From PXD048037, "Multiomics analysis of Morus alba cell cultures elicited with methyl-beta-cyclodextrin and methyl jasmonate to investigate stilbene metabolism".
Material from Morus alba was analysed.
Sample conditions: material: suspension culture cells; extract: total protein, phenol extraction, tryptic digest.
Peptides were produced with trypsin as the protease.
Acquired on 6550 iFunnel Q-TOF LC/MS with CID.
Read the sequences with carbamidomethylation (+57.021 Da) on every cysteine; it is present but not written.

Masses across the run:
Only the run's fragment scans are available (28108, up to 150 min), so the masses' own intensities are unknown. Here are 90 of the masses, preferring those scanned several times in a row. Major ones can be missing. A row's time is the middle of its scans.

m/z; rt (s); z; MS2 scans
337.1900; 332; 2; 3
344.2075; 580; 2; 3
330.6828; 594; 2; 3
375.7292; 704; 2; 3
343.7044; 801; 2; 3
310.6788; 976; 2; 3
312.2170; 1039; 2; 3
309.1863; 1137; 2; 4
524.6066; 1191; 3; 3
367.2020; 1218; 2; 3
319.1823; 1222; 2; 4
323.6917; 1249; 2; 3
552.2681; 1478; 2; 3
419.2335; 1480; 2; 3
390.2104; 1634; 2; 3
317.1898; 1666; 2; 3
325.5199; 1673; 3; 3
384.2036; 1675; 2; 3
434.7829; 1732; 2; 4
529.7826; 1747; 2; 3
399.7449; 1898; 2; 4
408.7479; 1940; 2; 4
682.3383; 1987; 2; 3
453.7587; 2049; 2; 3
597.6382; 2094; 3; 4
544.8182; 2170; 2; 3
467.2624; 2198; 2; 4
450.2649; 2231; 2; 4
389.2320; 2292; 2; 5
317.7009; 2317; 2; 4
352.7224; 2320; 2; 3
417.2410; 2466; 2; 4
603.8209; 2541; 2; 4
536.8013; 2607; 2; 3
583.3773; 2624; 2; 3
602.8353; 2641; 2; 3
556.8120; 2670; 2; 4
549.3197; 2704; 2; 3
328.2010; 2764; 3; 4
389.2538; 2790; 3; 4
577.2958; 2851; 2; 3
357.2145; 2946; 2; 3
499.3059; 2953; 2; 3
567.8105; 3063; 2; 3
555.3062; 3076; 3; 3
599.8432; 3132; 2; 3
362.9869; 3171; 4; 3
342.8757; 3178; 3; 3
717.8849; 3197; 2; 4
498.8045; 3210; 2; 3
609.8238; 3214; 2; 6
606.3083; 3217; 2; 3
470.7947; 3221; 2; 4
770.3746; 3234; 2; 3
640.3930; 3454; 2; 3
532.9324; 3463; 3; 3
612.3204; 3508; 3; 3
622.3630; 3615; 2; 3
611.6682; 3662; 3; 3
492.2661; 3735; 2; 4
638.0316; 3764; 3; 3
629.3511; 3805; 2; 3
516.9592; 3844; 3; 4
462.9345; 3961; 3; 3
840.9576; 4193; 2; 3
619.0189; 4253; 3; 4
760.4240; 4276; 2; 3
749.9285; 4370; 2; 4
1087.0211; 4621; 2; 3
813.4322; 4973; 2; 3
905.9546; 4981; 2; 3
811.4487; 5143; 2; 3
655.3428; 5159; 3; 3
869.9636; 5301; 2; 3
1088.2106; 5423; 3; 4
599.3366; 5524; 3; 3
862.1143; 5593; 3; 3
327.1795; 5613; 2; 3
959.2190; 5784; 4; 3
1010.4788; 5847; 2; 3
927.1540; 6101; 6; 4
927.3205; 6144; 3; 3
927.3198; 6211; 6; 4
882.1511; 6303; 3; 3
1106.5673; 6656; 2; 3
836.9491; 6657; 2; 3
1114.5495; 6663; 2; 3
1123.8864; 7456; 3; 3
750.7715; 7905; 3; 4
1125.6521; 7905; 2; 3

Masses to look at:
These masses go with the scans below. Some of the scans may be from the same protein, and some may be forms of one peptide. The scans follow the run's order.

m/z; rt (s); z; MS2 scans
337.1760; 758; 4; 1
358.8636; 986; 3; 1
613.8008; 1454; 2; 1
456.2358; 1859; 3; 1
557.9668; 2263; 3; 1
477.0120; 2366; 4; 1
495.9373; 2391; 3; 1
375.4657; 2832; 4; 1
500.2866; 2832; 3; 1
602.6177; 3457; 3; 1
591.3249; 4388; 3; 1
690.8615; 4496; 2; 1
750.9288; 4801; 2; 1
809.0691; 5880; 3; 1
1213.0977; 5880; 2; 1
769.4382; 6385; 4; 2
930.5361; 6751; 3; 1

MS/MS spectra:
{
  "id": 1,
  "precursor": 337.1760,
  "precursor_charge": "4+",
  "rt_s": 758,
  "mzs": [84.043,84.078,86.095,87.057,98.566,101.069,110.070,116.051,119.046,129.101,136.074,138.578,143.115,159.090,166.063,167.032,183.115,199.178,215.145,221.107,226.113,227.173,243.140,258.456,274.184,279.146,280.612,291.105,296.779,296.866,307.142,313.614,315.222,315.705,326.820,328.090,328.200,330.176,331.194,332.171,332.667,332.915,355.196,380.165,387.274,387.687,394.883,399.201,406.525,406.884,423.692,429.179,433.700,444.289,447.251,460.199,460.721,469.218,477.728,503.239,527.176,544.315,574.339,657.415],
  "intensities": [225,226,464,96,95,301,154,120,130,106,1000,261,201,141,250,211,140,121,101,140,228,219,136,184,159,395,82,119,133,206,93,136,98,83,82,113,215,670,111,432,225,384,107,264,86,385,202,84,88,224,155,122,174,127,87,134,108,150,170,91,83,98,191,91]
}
Ion assignments: nothing assigned
Ranking: not identified

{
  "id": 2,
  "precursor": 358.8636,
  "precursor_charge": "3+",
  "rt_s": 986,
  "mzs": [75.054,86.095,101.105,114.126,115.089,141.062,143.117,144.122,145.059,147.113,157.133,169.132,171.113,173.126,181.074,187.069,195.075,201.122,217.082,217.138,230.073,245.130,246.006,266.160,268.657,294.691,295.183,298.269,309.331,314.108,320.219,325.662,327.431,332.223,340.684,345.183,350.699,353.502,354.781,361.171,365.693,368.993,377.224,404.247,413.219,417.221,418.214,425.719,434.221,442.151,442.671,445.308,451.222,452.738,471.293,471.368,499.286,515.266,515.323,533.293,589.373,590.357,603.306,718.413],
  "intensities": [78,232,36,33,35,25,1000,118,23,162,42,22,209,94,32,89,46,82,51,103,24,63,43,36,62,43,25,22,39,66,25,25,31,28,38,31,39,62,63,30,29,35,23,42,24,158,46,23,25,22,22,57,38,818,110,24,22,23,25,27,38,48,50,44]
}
Ion assignments: {"147.113": "y1", "332.223": "y3", "445.308": "y4", "589.373": "y6", "295.183": "y6^2+", "718.413": "y7", "417.221": "y8^2+", "452.738": "y9^2+", "171.113": "b2", "515.323": "y5-NH3", "350.699": "y7-H2O^2+", "143.117": "a2", "145.059": "int GS", "173.126": "int SI-CO", "187.069": "int AD", "201.122": "int SI", "86.095": "immonium L/I", "144.122": "a2 isotope"}
Ranking:
  GIADEGSIGKK, 99%
From: Apoptotic chromatin condensation inducer in the nucleus (L484_020120, W9RB93, Morus notabilis)

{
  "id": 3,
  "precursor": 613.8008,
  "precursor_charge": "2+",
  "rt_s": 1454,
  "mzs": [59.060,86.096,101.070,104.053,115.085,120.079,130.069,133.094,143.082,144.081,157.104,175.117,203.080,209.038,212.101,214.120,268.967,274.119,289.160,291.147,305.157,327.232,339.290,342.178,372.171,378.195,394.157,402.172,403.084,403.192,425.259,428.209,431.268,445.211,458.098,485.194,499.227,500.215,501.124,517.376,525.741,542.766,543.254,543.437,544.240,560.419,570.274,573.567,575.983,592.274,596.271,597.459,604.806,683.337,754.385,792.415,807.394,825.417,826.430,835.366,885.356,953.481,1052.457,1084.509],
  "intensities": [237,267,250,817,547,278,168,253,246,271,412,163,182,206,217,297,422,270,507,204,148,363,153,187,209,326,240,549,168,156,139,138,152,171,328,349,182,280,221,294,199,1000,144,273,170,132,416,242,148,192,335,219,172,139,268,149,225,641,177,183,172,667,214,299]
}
Ion assignments: {"175.117": "y1", "425.259": "y3", "683.337": "y5", "342.178": "y5^2+", "754.385": "y6", "825.417": "y7", "953.481": "y8", "1084.509": "y9", "542.766": "y9^2+", "143.082": "b2", "274.119": "b3", "402.172": "b4", "1052.457": "b10", "807.394": "y7-H2O", "115.085": "a2", "604.806": "prec-H2O^2+", "86.096": "immonium L/I", "101.070": "immonium Q", "104.053": "immonium M"}
Ranking:
  AAMQAAEELHR, 99%
From: Peptidyl-prolyl cis-trans isomerase E (L484_026449, W9RAJ7, Morus notabilis)

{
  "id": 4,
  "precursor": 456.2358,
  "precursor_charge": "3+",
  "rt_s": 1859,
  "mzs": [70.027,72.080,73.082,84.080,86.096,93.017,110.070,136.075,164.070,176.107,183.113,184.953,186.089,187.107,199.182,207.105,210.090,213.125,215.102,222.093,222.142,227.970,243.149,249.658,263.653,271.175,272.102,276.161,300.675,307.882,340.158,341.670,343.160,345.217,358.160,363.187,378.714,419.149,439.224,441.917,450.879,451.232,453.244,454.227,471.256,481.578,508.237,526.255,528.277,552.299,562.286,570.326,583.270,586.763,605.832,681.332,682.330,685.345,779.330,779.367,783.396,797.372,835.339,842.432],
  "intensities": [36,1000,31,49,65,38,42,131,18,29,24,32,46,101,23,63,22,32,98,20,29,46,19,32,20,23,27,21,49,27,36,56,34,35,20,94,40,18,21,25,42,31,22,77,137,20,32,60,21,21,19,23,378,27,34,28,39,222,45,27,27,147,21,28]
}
Ion assignments: {"276.161": "y2", "363.187": "y3", "526.255": "y4", "583.270": "y5", "682.330": "y6", "341.670": "y6^2+", "797.372": "y7", "243.149": "b2", "471.256": "b4", "570.326": "b5", "685.345": "b6", "508.237": "y4-H2O", "779.367": "y7-H2O", "340.158": "b3-H2O", "453.244": "b4-H2O", "454.227": "b4-NH3", "187.107": "int VD-CO", "215.102": "int VD", "343.160": "int NDI", "72.080": "immonium V", "84.080": "immonium K-NH3", "86.096": "immonium L/I", "136.075": "immonium Y", "73.082": "immonium V isotope"}
Ranking:
  KNDIVDVGYSEK, 99%
From: Apoptotic chromatin condensation inducer in the nucleus (L484_020120, W9RB93, Morus notabilis)

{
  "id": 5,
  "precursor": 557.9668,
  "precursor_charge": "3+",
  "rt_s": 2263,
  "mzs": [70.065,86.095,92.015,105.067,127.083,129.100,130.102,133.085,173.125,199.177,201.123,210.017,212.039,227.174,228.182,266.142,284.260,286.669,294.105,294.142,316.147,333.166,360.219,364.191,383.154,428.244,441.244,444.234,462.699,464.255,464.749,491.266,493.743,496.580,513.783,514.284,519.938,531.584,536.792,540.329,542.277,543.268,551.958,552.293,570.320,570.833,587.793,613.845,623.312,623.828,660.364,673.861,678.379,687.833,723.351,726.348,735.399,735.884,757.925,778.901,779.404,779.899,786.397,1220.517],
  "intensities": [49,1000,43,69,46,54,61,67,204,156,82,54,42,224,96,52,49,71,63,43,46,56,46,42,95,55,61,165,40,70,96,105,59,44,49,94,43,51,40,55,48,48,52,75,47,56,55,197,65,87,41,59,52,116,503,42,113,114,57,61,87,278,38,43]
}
Ion assignments: {"464.255": "y8^2+", "513.783": "y9^2+", "570.320": "y10^2+", "613.845": "y11^2+", "735.399": "y13^2+", "778.901": "y14^2+", "201.123": "b2", "316.147": "b3", "173.125": "a2", "70.065": "immonium P", "86.095": "immonium L/I", "514.284": "y9^2+ isotope", "779.404": "y14^2+ isotope", "779.899": "y14^2+ 2nd isotope"}
Ranking:
  LSDQSLVGNNEPLKR at M+2, 50%
  ILAEAEKENQNWVK, 15%
From: Apoptotic chromatin condensation inducer in the nucleus (L484_020120, W9RB93, Morus notabilis), if the peptide is right

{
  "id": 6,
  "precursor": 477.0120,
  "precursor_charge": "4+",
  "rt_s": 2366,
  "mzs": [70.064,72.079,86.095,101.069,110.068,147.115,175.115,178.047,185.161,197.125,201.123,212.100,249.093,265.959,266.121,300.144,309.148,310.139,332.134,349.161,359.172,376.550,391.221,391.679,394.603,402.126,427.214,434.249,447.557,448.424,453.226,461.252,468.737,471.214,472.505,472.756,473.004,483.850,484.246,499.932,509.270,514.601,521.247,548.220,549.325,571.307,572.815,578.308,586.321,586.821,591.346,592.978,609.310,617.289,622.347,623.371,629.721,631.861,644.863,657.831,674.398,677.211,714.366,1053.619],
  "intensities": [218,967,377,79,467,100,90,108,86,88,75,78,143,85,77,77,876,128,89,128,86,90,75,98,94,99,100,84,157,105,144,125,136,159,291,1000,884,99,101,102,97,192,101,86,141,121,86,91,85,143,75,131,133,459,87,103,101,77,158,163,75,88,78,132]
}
Ion assignments: {"617.289": "y5", "309.148": "y5^2+", "427.214": "y7^2+", "609.310": "y10^2+", "657.831": "y11^2+", "714.366": "y12^2+", "592.978": "y15^3+", "266.121": "b2", "644.863": "b11^2+", "300.144": "y5-H2O^2+", "461.252": "b4-NH3", "586.321": "b10-H2O^2+", "586.821": "b10-NH3^2+", "101.069": "a1", "472.505": "prec-H2O^4+", "472.756": "prec-NH3^4+", "349.161": "int PNH", "70.064": "immonium P", "72.079": "immonium V", "86.095": "immonium L/I", "110.068": "immonium H", "473.004": "prec-NH3^4+ isotope"}
Ranking:
  QHVILPNHIHVPESER, 90%
From: GBF-interacting protein 1 N-terminal domain-containing protein (L484_004857, W9QMQ8, Morus notabilis)

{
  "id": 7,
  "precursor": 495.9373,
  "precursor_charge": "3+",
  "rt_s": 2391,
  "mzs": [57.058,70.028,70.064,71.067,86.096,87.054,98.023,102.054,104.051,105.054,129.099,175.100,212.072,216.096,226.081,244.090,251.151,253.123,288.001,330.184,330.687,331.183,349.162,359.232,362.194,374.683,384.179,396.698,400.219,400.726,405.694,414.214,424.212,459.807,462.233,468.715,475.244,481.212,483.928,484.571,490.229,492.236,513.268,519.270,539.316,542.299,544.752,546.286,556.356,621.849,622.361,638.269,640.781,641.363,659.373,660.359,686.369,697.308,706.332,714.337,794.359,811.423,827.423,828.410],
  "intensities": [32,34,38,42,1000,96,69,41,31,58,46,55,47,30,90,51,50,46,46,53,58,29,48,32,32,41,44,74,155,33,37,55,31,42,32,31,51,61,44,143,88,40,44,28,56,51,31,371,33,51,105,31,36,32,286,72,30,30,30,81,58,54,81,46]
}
Ion assignments: {"475.244": "y4", "546.286": "y5", "659.373": "y6", "330.184": "y6^2+", "621.849": "y11^2+", "686.369": "y12^2+", "244.090": "b2", "714.337": "b6", "827.423": "b7", "414.214": "b7^2+", "129.099": "y1-H2O", "641.363": "y6-H2O", "226.081": "b2-H2O", "697.308": "b6-NH3", "349.162": "b6-NH3^2+", "405.694": "b7-NH3^2+", "462.233": "b8-NH3^2+", "87.054": "a1", "216.096": "a2", "86.096": "immonium L/I", "102.054": "immonium E"}
Ranking:
  NELKDNIIADNVK, 99%
From: Apoptotic chromatin condensation inducer in the nucleus (L484_020120, W9RB93, Morus notabilis)

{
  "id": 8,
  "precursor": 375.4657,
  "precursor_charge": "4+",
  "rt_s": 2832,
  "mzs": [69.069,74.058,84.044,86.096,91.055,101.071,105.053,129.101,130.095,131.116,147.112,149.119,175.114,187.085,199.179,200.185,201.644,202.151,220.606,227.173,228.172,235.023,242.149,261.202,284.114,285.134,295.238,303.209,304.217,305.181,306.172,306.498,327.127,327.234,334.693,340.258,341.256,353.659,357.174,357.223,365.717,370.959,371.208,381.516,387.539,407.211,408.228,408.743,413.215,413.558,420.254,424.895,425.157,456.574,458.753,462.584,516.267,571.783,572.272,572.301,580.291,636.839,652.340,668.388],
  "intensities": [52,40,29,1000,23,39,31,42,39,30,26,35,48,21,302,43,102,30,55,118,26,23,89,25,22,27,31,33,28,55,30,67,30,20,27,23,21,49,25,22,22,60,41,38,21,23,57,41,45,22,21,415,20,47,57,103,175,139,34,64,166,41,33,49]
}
Ion assignments: {"303.209": "y2", "201.644": "y3^2+", "668.388": "y5", "334.693": "y5^2+", "408.228": "y6^2+", "458.753": "y7^2+", "306.172": "y7^3+", "516.267": "y8^2+", "580.291": "y9^2+", "636.839": "y10^2+", "424.895": "y10^3+", "462.584": "y11^3+", "227.173": "b2", "340.258": "b3", "571.783": "y9-NH3^2+", "199.179": "a2", "370.959": "prec-H2O^4+", "371.208": "prec-NH3^4+", "228.172": "int VK", "242.149": "int LQ", "285.134": "int FH", "357.174": "int LQD", "84.044": "immonium E-H2O", "86.096": "immonium L/I", "101.071": "immonium Q", "200.185": "a2 isotope"}
Ranking:
  LLLQDTFHEVKR, 99%
From: GBF-interacting protein 1 N-terminal domain-containing protein (L484_004857, W9QMQ8, Morus notabilis)

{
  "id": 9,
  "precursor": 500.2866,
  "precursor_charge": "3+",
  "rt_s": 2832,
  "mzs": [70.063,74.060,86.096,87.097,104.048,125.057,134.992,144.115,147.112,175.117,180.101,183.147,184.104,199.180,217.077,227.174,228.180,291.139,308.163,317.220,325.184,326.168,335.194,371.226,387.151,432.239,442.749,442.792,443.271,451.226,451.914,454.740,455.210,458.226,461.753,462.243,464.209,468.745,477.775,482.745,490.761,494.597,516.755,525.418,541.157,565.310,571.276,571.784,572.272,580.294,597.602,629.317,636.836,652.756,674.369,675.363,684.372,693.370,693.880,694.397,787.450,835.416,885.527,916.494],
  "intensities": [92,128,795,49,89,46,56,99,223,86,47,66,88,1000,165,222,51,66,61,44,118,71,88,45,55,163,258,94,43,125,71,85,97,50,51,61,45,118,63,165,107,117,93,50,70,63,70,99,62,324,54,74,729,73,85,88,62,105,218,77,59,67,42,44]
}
The same neutral mass as scan 8, in a different charge state and at about the same time. Shared peaks include that scan's b2, y9^2+ and y10^2+.
Ion assignments: {"175.117": "y1", "916.494": "y7", "580.294": "y9^2+", "636.836": "y10^2+", "693.370": "y11^2+", "227.174": "b2", "571.276": "y9-H2O^2+", "571.784": "y9-NH3^2+", "684.372": "y11-H2O^2+", "199.180": "a2", "494.597": "prec-NH3^3+", "74.060": "immonium T", "86.096": "immonium L/I"}
Ranking:
  LLLQDTFHEVKR, 90%
From: GBF-interacting protein 1 N-terminal domain-containing protein (L484_004857, W9QMQ8, Morus notabilis)

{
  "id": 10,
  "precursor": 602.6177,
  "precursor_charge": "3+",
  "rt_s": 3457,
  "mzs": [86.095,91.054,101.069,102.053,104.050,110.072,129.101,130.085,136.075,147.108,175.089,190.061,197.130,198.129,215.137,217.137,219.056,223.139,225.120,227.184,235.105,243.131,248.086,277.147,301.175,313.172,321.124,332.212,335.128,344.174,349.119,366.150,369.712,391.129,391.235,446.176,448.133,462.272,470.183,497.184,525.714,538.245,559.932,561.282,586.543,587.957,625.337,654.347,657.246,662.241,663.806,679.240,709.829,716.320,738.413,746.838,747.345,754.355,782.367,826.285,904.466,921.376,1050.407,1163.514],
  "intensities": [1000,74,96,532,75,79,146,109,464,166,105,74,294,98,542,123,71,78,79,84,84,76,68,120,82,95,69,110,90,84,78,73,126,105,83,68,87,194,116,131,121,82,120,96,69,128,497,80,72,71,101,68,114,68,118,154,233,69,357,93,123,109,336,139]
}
Ion assignments: {"391.235": "y3", "462.272": "y4", "625.337": "y5", "313.172": "y5^2+", "738.413": "y6", "369.712": "y6^2+", "746.838": "y13^2+", "782.367": "y14^2+", "243.131": "b2", "470.183": "b9^2+", "129.101": "y1-H2O", "130.085": "y1-NH3", "709.829": "y12-NH3^2+", "225.120": "b2-H2O", "921.376": "b9-H2O", "1050.407": "b10-H2O", "525.714": "b10-H2O^2+", "1163.514": "b11-H2O", "102.053": "a1", "215.137": "a2", "235.105": "int YA", "86.095": "immonium L/I", "104.050": "immonium M", "110.072": "immonium H", "136.075": "immonium Y", "747.345": "y13^2+ isotope"}
Ranking:
  EIAGNHSDDEIYAMLK, 90%
From: GBF-interacting protein 1 N-terminal domain-containing protein (L484_004857, W9QMQ8, Morus notabilis)

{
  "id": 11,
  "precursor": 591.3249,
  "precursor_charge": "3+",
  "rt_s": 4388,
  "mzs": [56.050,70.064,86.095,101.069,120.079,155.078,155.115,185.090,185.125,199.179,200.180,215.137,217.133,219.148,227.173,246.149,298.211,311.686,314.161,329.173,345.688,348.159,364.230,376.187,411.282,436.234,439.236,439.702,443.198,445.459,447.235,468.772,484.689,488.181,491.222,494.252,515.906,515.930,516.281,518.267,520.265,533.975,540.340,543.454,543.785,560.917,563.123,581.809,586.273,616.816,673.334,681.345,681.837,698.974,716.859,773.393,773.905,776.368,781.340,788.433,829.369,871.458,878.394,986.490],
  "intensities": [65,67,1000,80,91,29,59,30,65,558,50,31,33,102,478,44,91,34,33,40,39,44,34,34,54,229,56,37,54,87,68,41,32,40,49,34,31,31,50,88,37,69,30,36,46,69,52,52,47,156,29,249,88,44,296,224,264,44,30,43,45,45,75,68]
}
Ion assignments: {"871.458": "y7", "436.234": "y7^2+", "986.490": "y8", "616.816": "y10^2+", "681.345": "y11^2+", "716.859": "y12^2+", "773.393": "y13^2+", "227.173": "b2", "540.340": "b5", "199.179": "a2", "298.211": "int LLA", "376.187": "int EFV", "70.064": "immonium P", "86.095": "immonium L/I", "120.079": "immonium F"}
Ranking:
  LLLAEFVDPQEVKDR, 90%
From: Apoptotic chromatin condensation inducer in the nucleus (L484_020120, W9RB93, Morus notabilis)

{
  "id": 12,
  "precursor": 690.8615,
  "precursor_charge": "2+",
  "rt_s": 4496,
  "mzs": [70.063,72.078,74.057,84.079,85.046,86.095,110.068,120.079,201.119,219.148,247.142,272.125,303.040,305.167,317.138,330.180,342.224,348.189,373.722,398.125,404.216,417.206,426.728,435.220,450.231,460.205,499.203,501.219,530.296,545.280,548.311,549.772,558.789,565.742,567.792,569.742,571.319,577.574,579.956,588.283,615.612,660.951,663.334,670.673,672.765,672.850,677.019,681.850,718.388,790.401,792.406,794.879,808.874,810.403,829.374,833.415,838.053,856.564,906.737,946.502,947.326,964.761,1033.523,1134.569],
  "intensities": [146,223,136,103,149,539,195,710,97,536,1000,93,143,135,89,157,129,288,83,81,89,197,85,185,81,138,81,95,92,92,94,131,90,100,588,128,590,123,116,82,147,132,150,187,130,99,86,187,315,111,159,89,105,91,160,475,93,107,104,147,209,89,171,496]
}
Ion assignments: {"571.319": "y5", "718.388": "y6", "833.415": "y7", "417.206": "y7^2+", "946.502": "y8", "1033.523": "y9", "1134.569": "y10", "567.792": "y10^2+", "247.142": "b2", "348.189": "b3", "435.220": "b4", "548.311": "b5", "663.334": "b6", "810.403": "b7", "558.789": "y10-H2O^2+", "330.180": "b3-H2O", "530.296": "b5-H2O", "792.406": "b7-H2O", "219.148": "a2", "681.850": "prec-H2O^2+", "70.063": "immonium P", "72.078": "immonium V", "86.095": "immonium L/I", "120.079": "immonium F"}
Ranking:
  FVTSLDFPLADR, 99%
From: Serine hydroxymethyltransferase (L484_004124, W9SNS7, Morus notabilis)

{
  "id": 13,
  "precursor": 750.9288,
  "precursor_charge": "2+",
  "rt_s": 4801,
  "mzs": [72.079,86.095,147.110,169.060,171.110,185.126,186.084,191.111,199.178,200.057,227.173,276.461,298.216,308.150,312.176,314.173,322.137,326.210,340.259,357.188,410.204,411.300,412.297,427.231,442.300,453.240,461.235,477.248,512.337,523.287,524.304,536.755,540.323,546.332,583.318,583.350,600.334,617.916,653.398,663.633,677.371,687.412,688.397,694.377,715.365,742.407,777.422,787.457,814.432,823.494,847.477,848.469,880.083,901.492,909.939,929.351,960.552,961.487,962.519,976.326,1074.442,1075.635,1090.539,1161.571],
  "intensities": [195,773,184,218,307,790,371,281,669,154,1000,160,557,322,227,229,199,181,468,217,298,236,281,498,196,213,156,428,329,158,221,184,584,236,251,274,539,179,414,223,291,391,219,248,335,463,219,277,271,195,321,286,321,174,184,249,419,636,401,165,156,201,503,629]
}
Compared with scan 11, the neutral mass is about 271.11 Da lighter. Recurring here: that scan's b2. Shifted by that mass: that scan's y7 to 600.334 (y5 here), y8 to 715.365 (y6 here).
Ion assignments: {"147.110": "y1", "600.334": "y5", "715.365": "y6", "814.432": "y7", "961.487": "y8", "1090.539": "y9", "1161.571": "y10", "694.377": "y12^2+", "227.173": "b2", "340.259": "b3", "411.300": "b4", "687.412": "b6", "901.492": "b8", "583.318": "y5-NH3", "199.178": "a2", "742.407": "prec-NH3^2+", "314.173": "int LAE", "461.235": "int LAEF", "72.079": "immonium V", "86.095": "immonium L/I"}
Ranking:
  LLLAEFVDPQEVK, 90%
From: Apoptotic chromatin condensation inducer in the nucleus (L484_020120, W9RB93, Morus notabilis)

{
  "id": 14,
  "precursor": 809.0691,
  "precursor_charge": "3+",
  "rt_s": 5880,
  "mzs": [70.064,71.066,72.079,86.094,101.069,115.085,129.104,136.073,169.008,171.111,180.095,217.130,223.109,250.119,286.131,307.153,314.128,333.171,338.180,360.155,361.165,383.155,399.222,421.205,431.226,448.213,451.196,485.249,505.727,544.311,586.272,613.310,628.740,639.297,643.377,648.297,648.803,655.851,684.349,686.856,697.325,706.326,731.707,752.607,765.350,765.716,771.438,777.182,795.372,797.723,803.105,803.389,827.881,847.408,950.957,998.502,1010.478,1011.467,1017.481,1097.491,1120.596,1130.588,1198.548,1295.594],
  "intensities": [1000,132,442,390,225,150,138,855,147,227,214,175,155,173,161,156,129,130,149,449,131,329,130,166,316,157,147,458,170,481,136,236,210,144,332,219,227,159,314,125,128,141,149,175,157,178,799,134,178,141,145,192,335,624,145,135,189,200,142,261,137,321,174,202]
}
Ion assignments: {"338.180": "y2", "485.249": "y3", "613.310": "y4", "307.153": "y4^2+", "684.349": "y5", "847.408": "y6", "1010.478": "y7", "1097.491": "y8", "1198.548": "y9", "1295.594": "y10", "648.297": "y10^2+", "827.881": "y13^2+", "544.311": "b5", "643.377": "b6", "771.438": "b7", "1130.588": "b10", "639.297": "y10-H2O^2+", "803.389": "prec-NH3^3+", "360.155": "int PFD", "431.226": "int PSFV", "70.064": "immonium P", "72.079": "immonium V", "86.094": "immonium L/I", "136.073": "immonium Y", "648.803": "y10^2+ isotope"}
Ranking:
  LPSFVVQPFDPTSYYAQFYR, 99%
From: GBF-interacting protein 1 N-terminal domain-containing protein (L484_004857, W9QMQ8, Morus notabilis)

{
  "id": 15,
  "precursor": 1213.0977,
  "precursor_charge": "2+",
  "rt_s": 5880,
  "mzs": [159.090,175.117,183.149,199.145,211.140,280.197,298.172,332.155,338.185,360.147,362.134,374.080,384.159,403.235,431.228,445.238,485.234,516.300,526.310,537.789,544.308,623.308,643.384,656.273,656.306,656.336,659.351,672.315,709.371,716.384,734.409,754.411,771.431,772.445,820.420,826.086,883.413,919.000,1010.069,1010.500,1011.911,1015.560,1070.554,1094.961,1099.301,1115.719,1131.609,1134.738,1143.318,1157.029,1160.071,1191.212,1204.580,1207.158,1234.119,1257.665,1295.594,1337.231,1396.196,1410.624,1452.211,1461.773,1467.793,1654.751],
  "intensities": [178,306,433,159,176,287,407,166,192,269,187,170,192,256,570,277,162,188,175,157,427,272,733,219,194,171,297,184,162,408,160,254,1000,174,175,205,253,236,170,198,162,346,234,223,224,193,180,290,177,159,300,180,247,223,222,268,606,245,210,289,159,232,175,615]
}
The same neutral mass as scan 14, at another charge and at about the same time. Shared peaks include that scan's b5, b6, b7, y2 and y10.
Ion assignments: {"175.117": "y1", "338.185": "y2", "1295.594": "y10", "1410.624": "y11", "1654.751": "y13", "211.140": "b2", "298.172": "b3", "445.238": "b4", "544.308": "b5", "643.384": "b6", "771.431": "b7", "1015.560": "b9", "883.413": "y14-NH3^2+", "526.310": "b5-H2O", "754.411": "b7-NH3", "183.149": "a2", "1204.580": "prec-NH3^2+", "332.155": "int PSF", "431.228": "int PSFV"}
Ranking:
  LPSFVVQPFDPTSYYAQFYR, 98%
From: GBF-interacting protein 1 N-terminal domain-containing protein (L484_004857, W9QMQ8, Morus notabilis)

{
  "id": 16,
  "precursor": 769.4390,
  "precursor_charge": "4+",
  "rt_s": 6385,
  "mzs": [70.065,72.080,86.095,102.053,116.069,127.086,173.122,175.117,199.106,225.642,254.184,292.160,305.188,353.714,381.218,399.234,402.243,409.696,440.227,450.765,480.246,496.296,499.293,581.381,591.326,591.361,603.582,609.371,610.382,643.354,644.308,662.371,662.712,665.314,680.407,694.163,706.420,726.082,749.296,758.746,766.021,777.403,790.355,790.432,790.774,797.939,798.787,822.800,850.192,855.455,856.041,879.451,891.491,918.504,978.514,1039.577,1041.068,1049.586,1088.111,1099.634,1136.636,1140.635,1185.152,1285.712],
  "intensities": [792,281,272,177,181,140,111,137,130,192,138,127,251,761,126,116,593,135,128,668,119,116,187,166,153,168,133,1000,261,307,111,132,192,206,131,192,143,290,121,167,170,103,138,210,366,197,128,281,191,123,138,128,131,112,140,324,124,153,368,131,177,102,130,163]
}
Ion assignments: {"175.117": "y1", "665.314": "y5", "879.451": "y7", "440.227": "y7^2+", "978.514": "y8", "1285.712": "y11", "643.354": "y11^2+", "1039.577": "y18^2+", "1088.111": "y19^2+", "1136.636": "y20^2+", "1185.152": "y21^2+", "790.432": "y21^3+", "822.800": "y22^3+", "399.234": "b3", "496.296": "b4", "609.371": "b5", "305.188": "b5^2+", "706.420": "b6", "353.714": "b6^2+", "402.243": "b7^2+", "450.765": "b8^2+", "499.293": "b9^2+", "918.504": "b25^3+", "381.218": "b3-H2O", "591.361": "b5-H2O", "1140.635": "b21-NH3^2+", "102.053": "a1", "70.065": "immonium P", "72.080": "immonium V", "86.095": "immonium L/I", "790.774": "y21^3+ isotope"}
Ranking:
  ERLPLPPPPPLPEKLDPPIVTLDDLFR, 99%
From: Apoptotic chromatin condensation inducer in the nucleus (L484_020120, W9RB93, Morus notabilis)

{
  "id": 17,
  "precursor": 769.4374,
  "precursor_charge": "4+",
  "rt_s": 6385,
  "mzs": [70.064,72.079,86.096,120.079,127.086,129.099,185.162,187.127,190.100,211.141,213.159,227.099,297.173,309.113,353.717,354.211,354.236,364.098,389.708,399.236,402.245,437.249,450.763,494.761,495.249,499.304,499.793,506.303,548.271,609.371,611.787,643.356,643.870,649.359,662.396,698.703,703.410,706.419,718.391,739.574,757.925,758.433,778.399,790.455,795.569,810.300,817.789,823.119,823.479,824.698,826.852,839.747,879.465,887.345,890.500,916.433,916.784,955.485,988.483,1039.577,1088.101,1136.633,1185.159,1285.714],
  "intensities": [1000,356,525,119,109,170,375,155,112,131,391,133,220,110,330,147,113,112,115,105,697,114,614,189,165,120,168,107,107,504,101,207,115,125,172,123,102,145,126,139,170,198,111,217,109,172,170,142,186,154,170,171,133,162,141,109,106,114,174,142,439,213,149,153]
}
Same precursor as scan 16 and at about the same time. Shared peaks include scan 16's b9^2+, y7, y11, y11^2+, y18^2+, y19^2+, y20^2+ and y21^2+.
Ion assignments: {"778.399": "y6", "389.708": "y6^2+", "879.465": "y7", "1285.714": "y11", "643.356": "y11^2+", "1039.577": "y18^2+", "1088.101": "y19^2+", "1136.633": "y20^2+", "1185.159": "y21^2+", "790.455": "y21^3+", "399.236": "b3", "609.371": "b5", "706.419": "b6", "353.717": "b6^2+", "402.245": "b7^2+", "450.763": "b8^2+", "499.304": "b9^2+", "213.159": "int IV", "70.064": "immonium P", "72.079": "immonium V", "86.096": "immonium L/I", "120.079": "immonium F"}
Ranking:
  ERLPLPPPPPLPEKLDPPIVTLDDLFR, 90%
From: Apoptotic chromatin condensation inducer in the nucleus (L484_020120, W9RB93, Morus notabilis)

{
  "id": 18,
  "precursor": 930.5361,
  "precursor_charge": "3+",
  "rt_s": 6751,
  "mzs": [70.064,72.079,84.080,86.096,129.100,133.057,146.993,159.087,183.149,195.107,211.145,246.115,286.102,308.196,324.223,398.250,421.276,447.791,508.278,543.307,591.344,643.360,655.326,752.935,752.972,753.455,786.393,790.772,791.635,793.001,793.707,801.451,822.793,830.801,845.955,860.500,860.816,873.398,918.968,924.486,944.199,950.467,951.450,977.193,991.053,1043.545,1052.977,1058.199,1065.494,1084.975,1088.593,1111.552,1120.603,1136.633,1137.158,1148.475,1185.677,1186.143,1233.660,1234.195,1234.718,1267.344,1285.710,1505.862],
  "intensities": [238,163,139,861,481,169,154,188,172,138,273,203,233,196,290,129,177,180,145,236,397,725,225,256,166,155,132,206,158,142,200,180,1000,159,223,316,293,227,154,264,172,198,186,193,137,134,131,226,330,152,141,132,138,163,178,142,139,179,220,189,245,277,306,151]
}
Against scan 17, this peptide measures about 285.13 Da lighter. Recurring here: scan 17's y11, y11^2+ and y20^2+. Moved by the same mass: that scan's b6 to 421.276 (b4 here).
Ion assignments: {"1285.710": "y11", "643.360": "y11^2+", "991.053": "y17^2+", "1136.633": "y20^2+", "822.793": "y22^3+", "211.145": "b2", "324.223": "b3", "421.276": "b4", "752.935": "b14^2+", "1234.718": "b23^2+", "183.149": "a2", "308.196": "int PLP", "70.064": "immonium P", "72.079": "immonium V", "84.080": "immonium K-NH3", "86.096": "immonium L/I"}
Ranking:
  LPLPPPPPLPEKLDPPIVTLDDLFR, 90%
From: Apoptotic chromatin condensation inducer in the nucleus (L484_020120, W9RB93, Morus notabilis)

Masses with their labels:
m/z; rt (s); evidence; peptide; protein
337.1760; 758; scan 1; unlabelled; -
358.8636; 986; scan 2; GIADEGSIGKK; Apoptotic chromatin condensation inducer in the nucleus (W9RB93)
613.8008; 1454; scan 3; AAMQAAEELHR; Peptidyl-prolyl cis-trans isomerase E (W9RAJ7)
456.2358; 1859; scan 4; KNDIVDVGYSEK; Apoptotic chromatin condensation inducer in the nucleus (W9RB93)
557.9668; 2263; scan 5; LSDQSLVGNNEPLKR at M+2 (only a guess); Apoptotic chromatin condensation inducer in the nucleus (W9RB93), if the peptide is right
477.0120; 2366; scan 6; QHVILPNHIHVPESER; GBF-interacting protein 1 N-terminal domain-containing protein (W9QMQ8)
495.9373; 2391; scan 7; NELKDNIIADNVK; Apoptotic chromatin condensation inducer in the nucleus (W9RB93)
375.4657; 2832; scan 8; LLLQDTFHEVKR; GBF-interacting protein 1 N-terminal domain-containing protein (W9QMQ8)
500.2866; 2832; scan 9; LLLQDTFHEVKR; GBF-interacting protein 1 N-terminal domain-containing protein (W9QMQ8)
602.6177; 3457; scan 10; EIAGNHSDDEIYAMLK; GBF-interacting protein 1 N-terminal domain-containing protein (W9QMQ8)
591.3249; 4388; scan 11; LLLAEFVDPQEVKDR; Apoptotic chromatin condensation inducer in the nucleus (W9RB93)
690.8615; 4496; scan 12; FVTSLDFPLADR; Serine hydroxymethyltransferase (W9SNS7)
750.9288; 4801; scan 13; LLLAEFVDPQEVK; Apoptotic chromatin condensation inducer in the nucleus (W9RB93)
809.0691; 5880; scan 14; LPSFVVQPFDPTSYYAQFYR; GBF-interacting protein 1 N-terminal domain-containing protein (W9QMQ8)
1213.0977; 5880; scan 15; LPSFVVQPFDPTSYYAQFYR; GBF-interacting protein 1 N-terminal domain-containing protein (W9QMQ8)
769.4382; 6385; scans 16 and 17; ERLPLPPPPPLPEKLDPPIVTLDDLFR; Apoptotic chromatin condensation inducer in the nucleus (W9RB93)
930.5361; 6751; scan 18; LPLPPPPPLPEKLDPPIVTLDDLFR; Apoptotic chromatin condensation inducer in the nucleus (W9RB93)

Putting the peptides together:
- Scans 2, 4, 7, 11, 13, 16, 17 and 18: 7 peptides of Apoptotic chromatin condensation inducer in the nucleus (L484_020120, W9RB93, Morus notabilis). These scans cover residues 87-97, 285-297, 353-364, 588-602 and 659-685 of its 713 residues. Scan 5 may belong here too.
- Scans 6, 8, 9, 10, 14 and 15: 4 peptides of GBF-interacting protein 1 N-terminal domain-containing protein (L484_004857, W9QMQ8, Morus notabilis). These scans cover residues 23-38, 51-62, 418-433 and 577-596 of its 651 residues.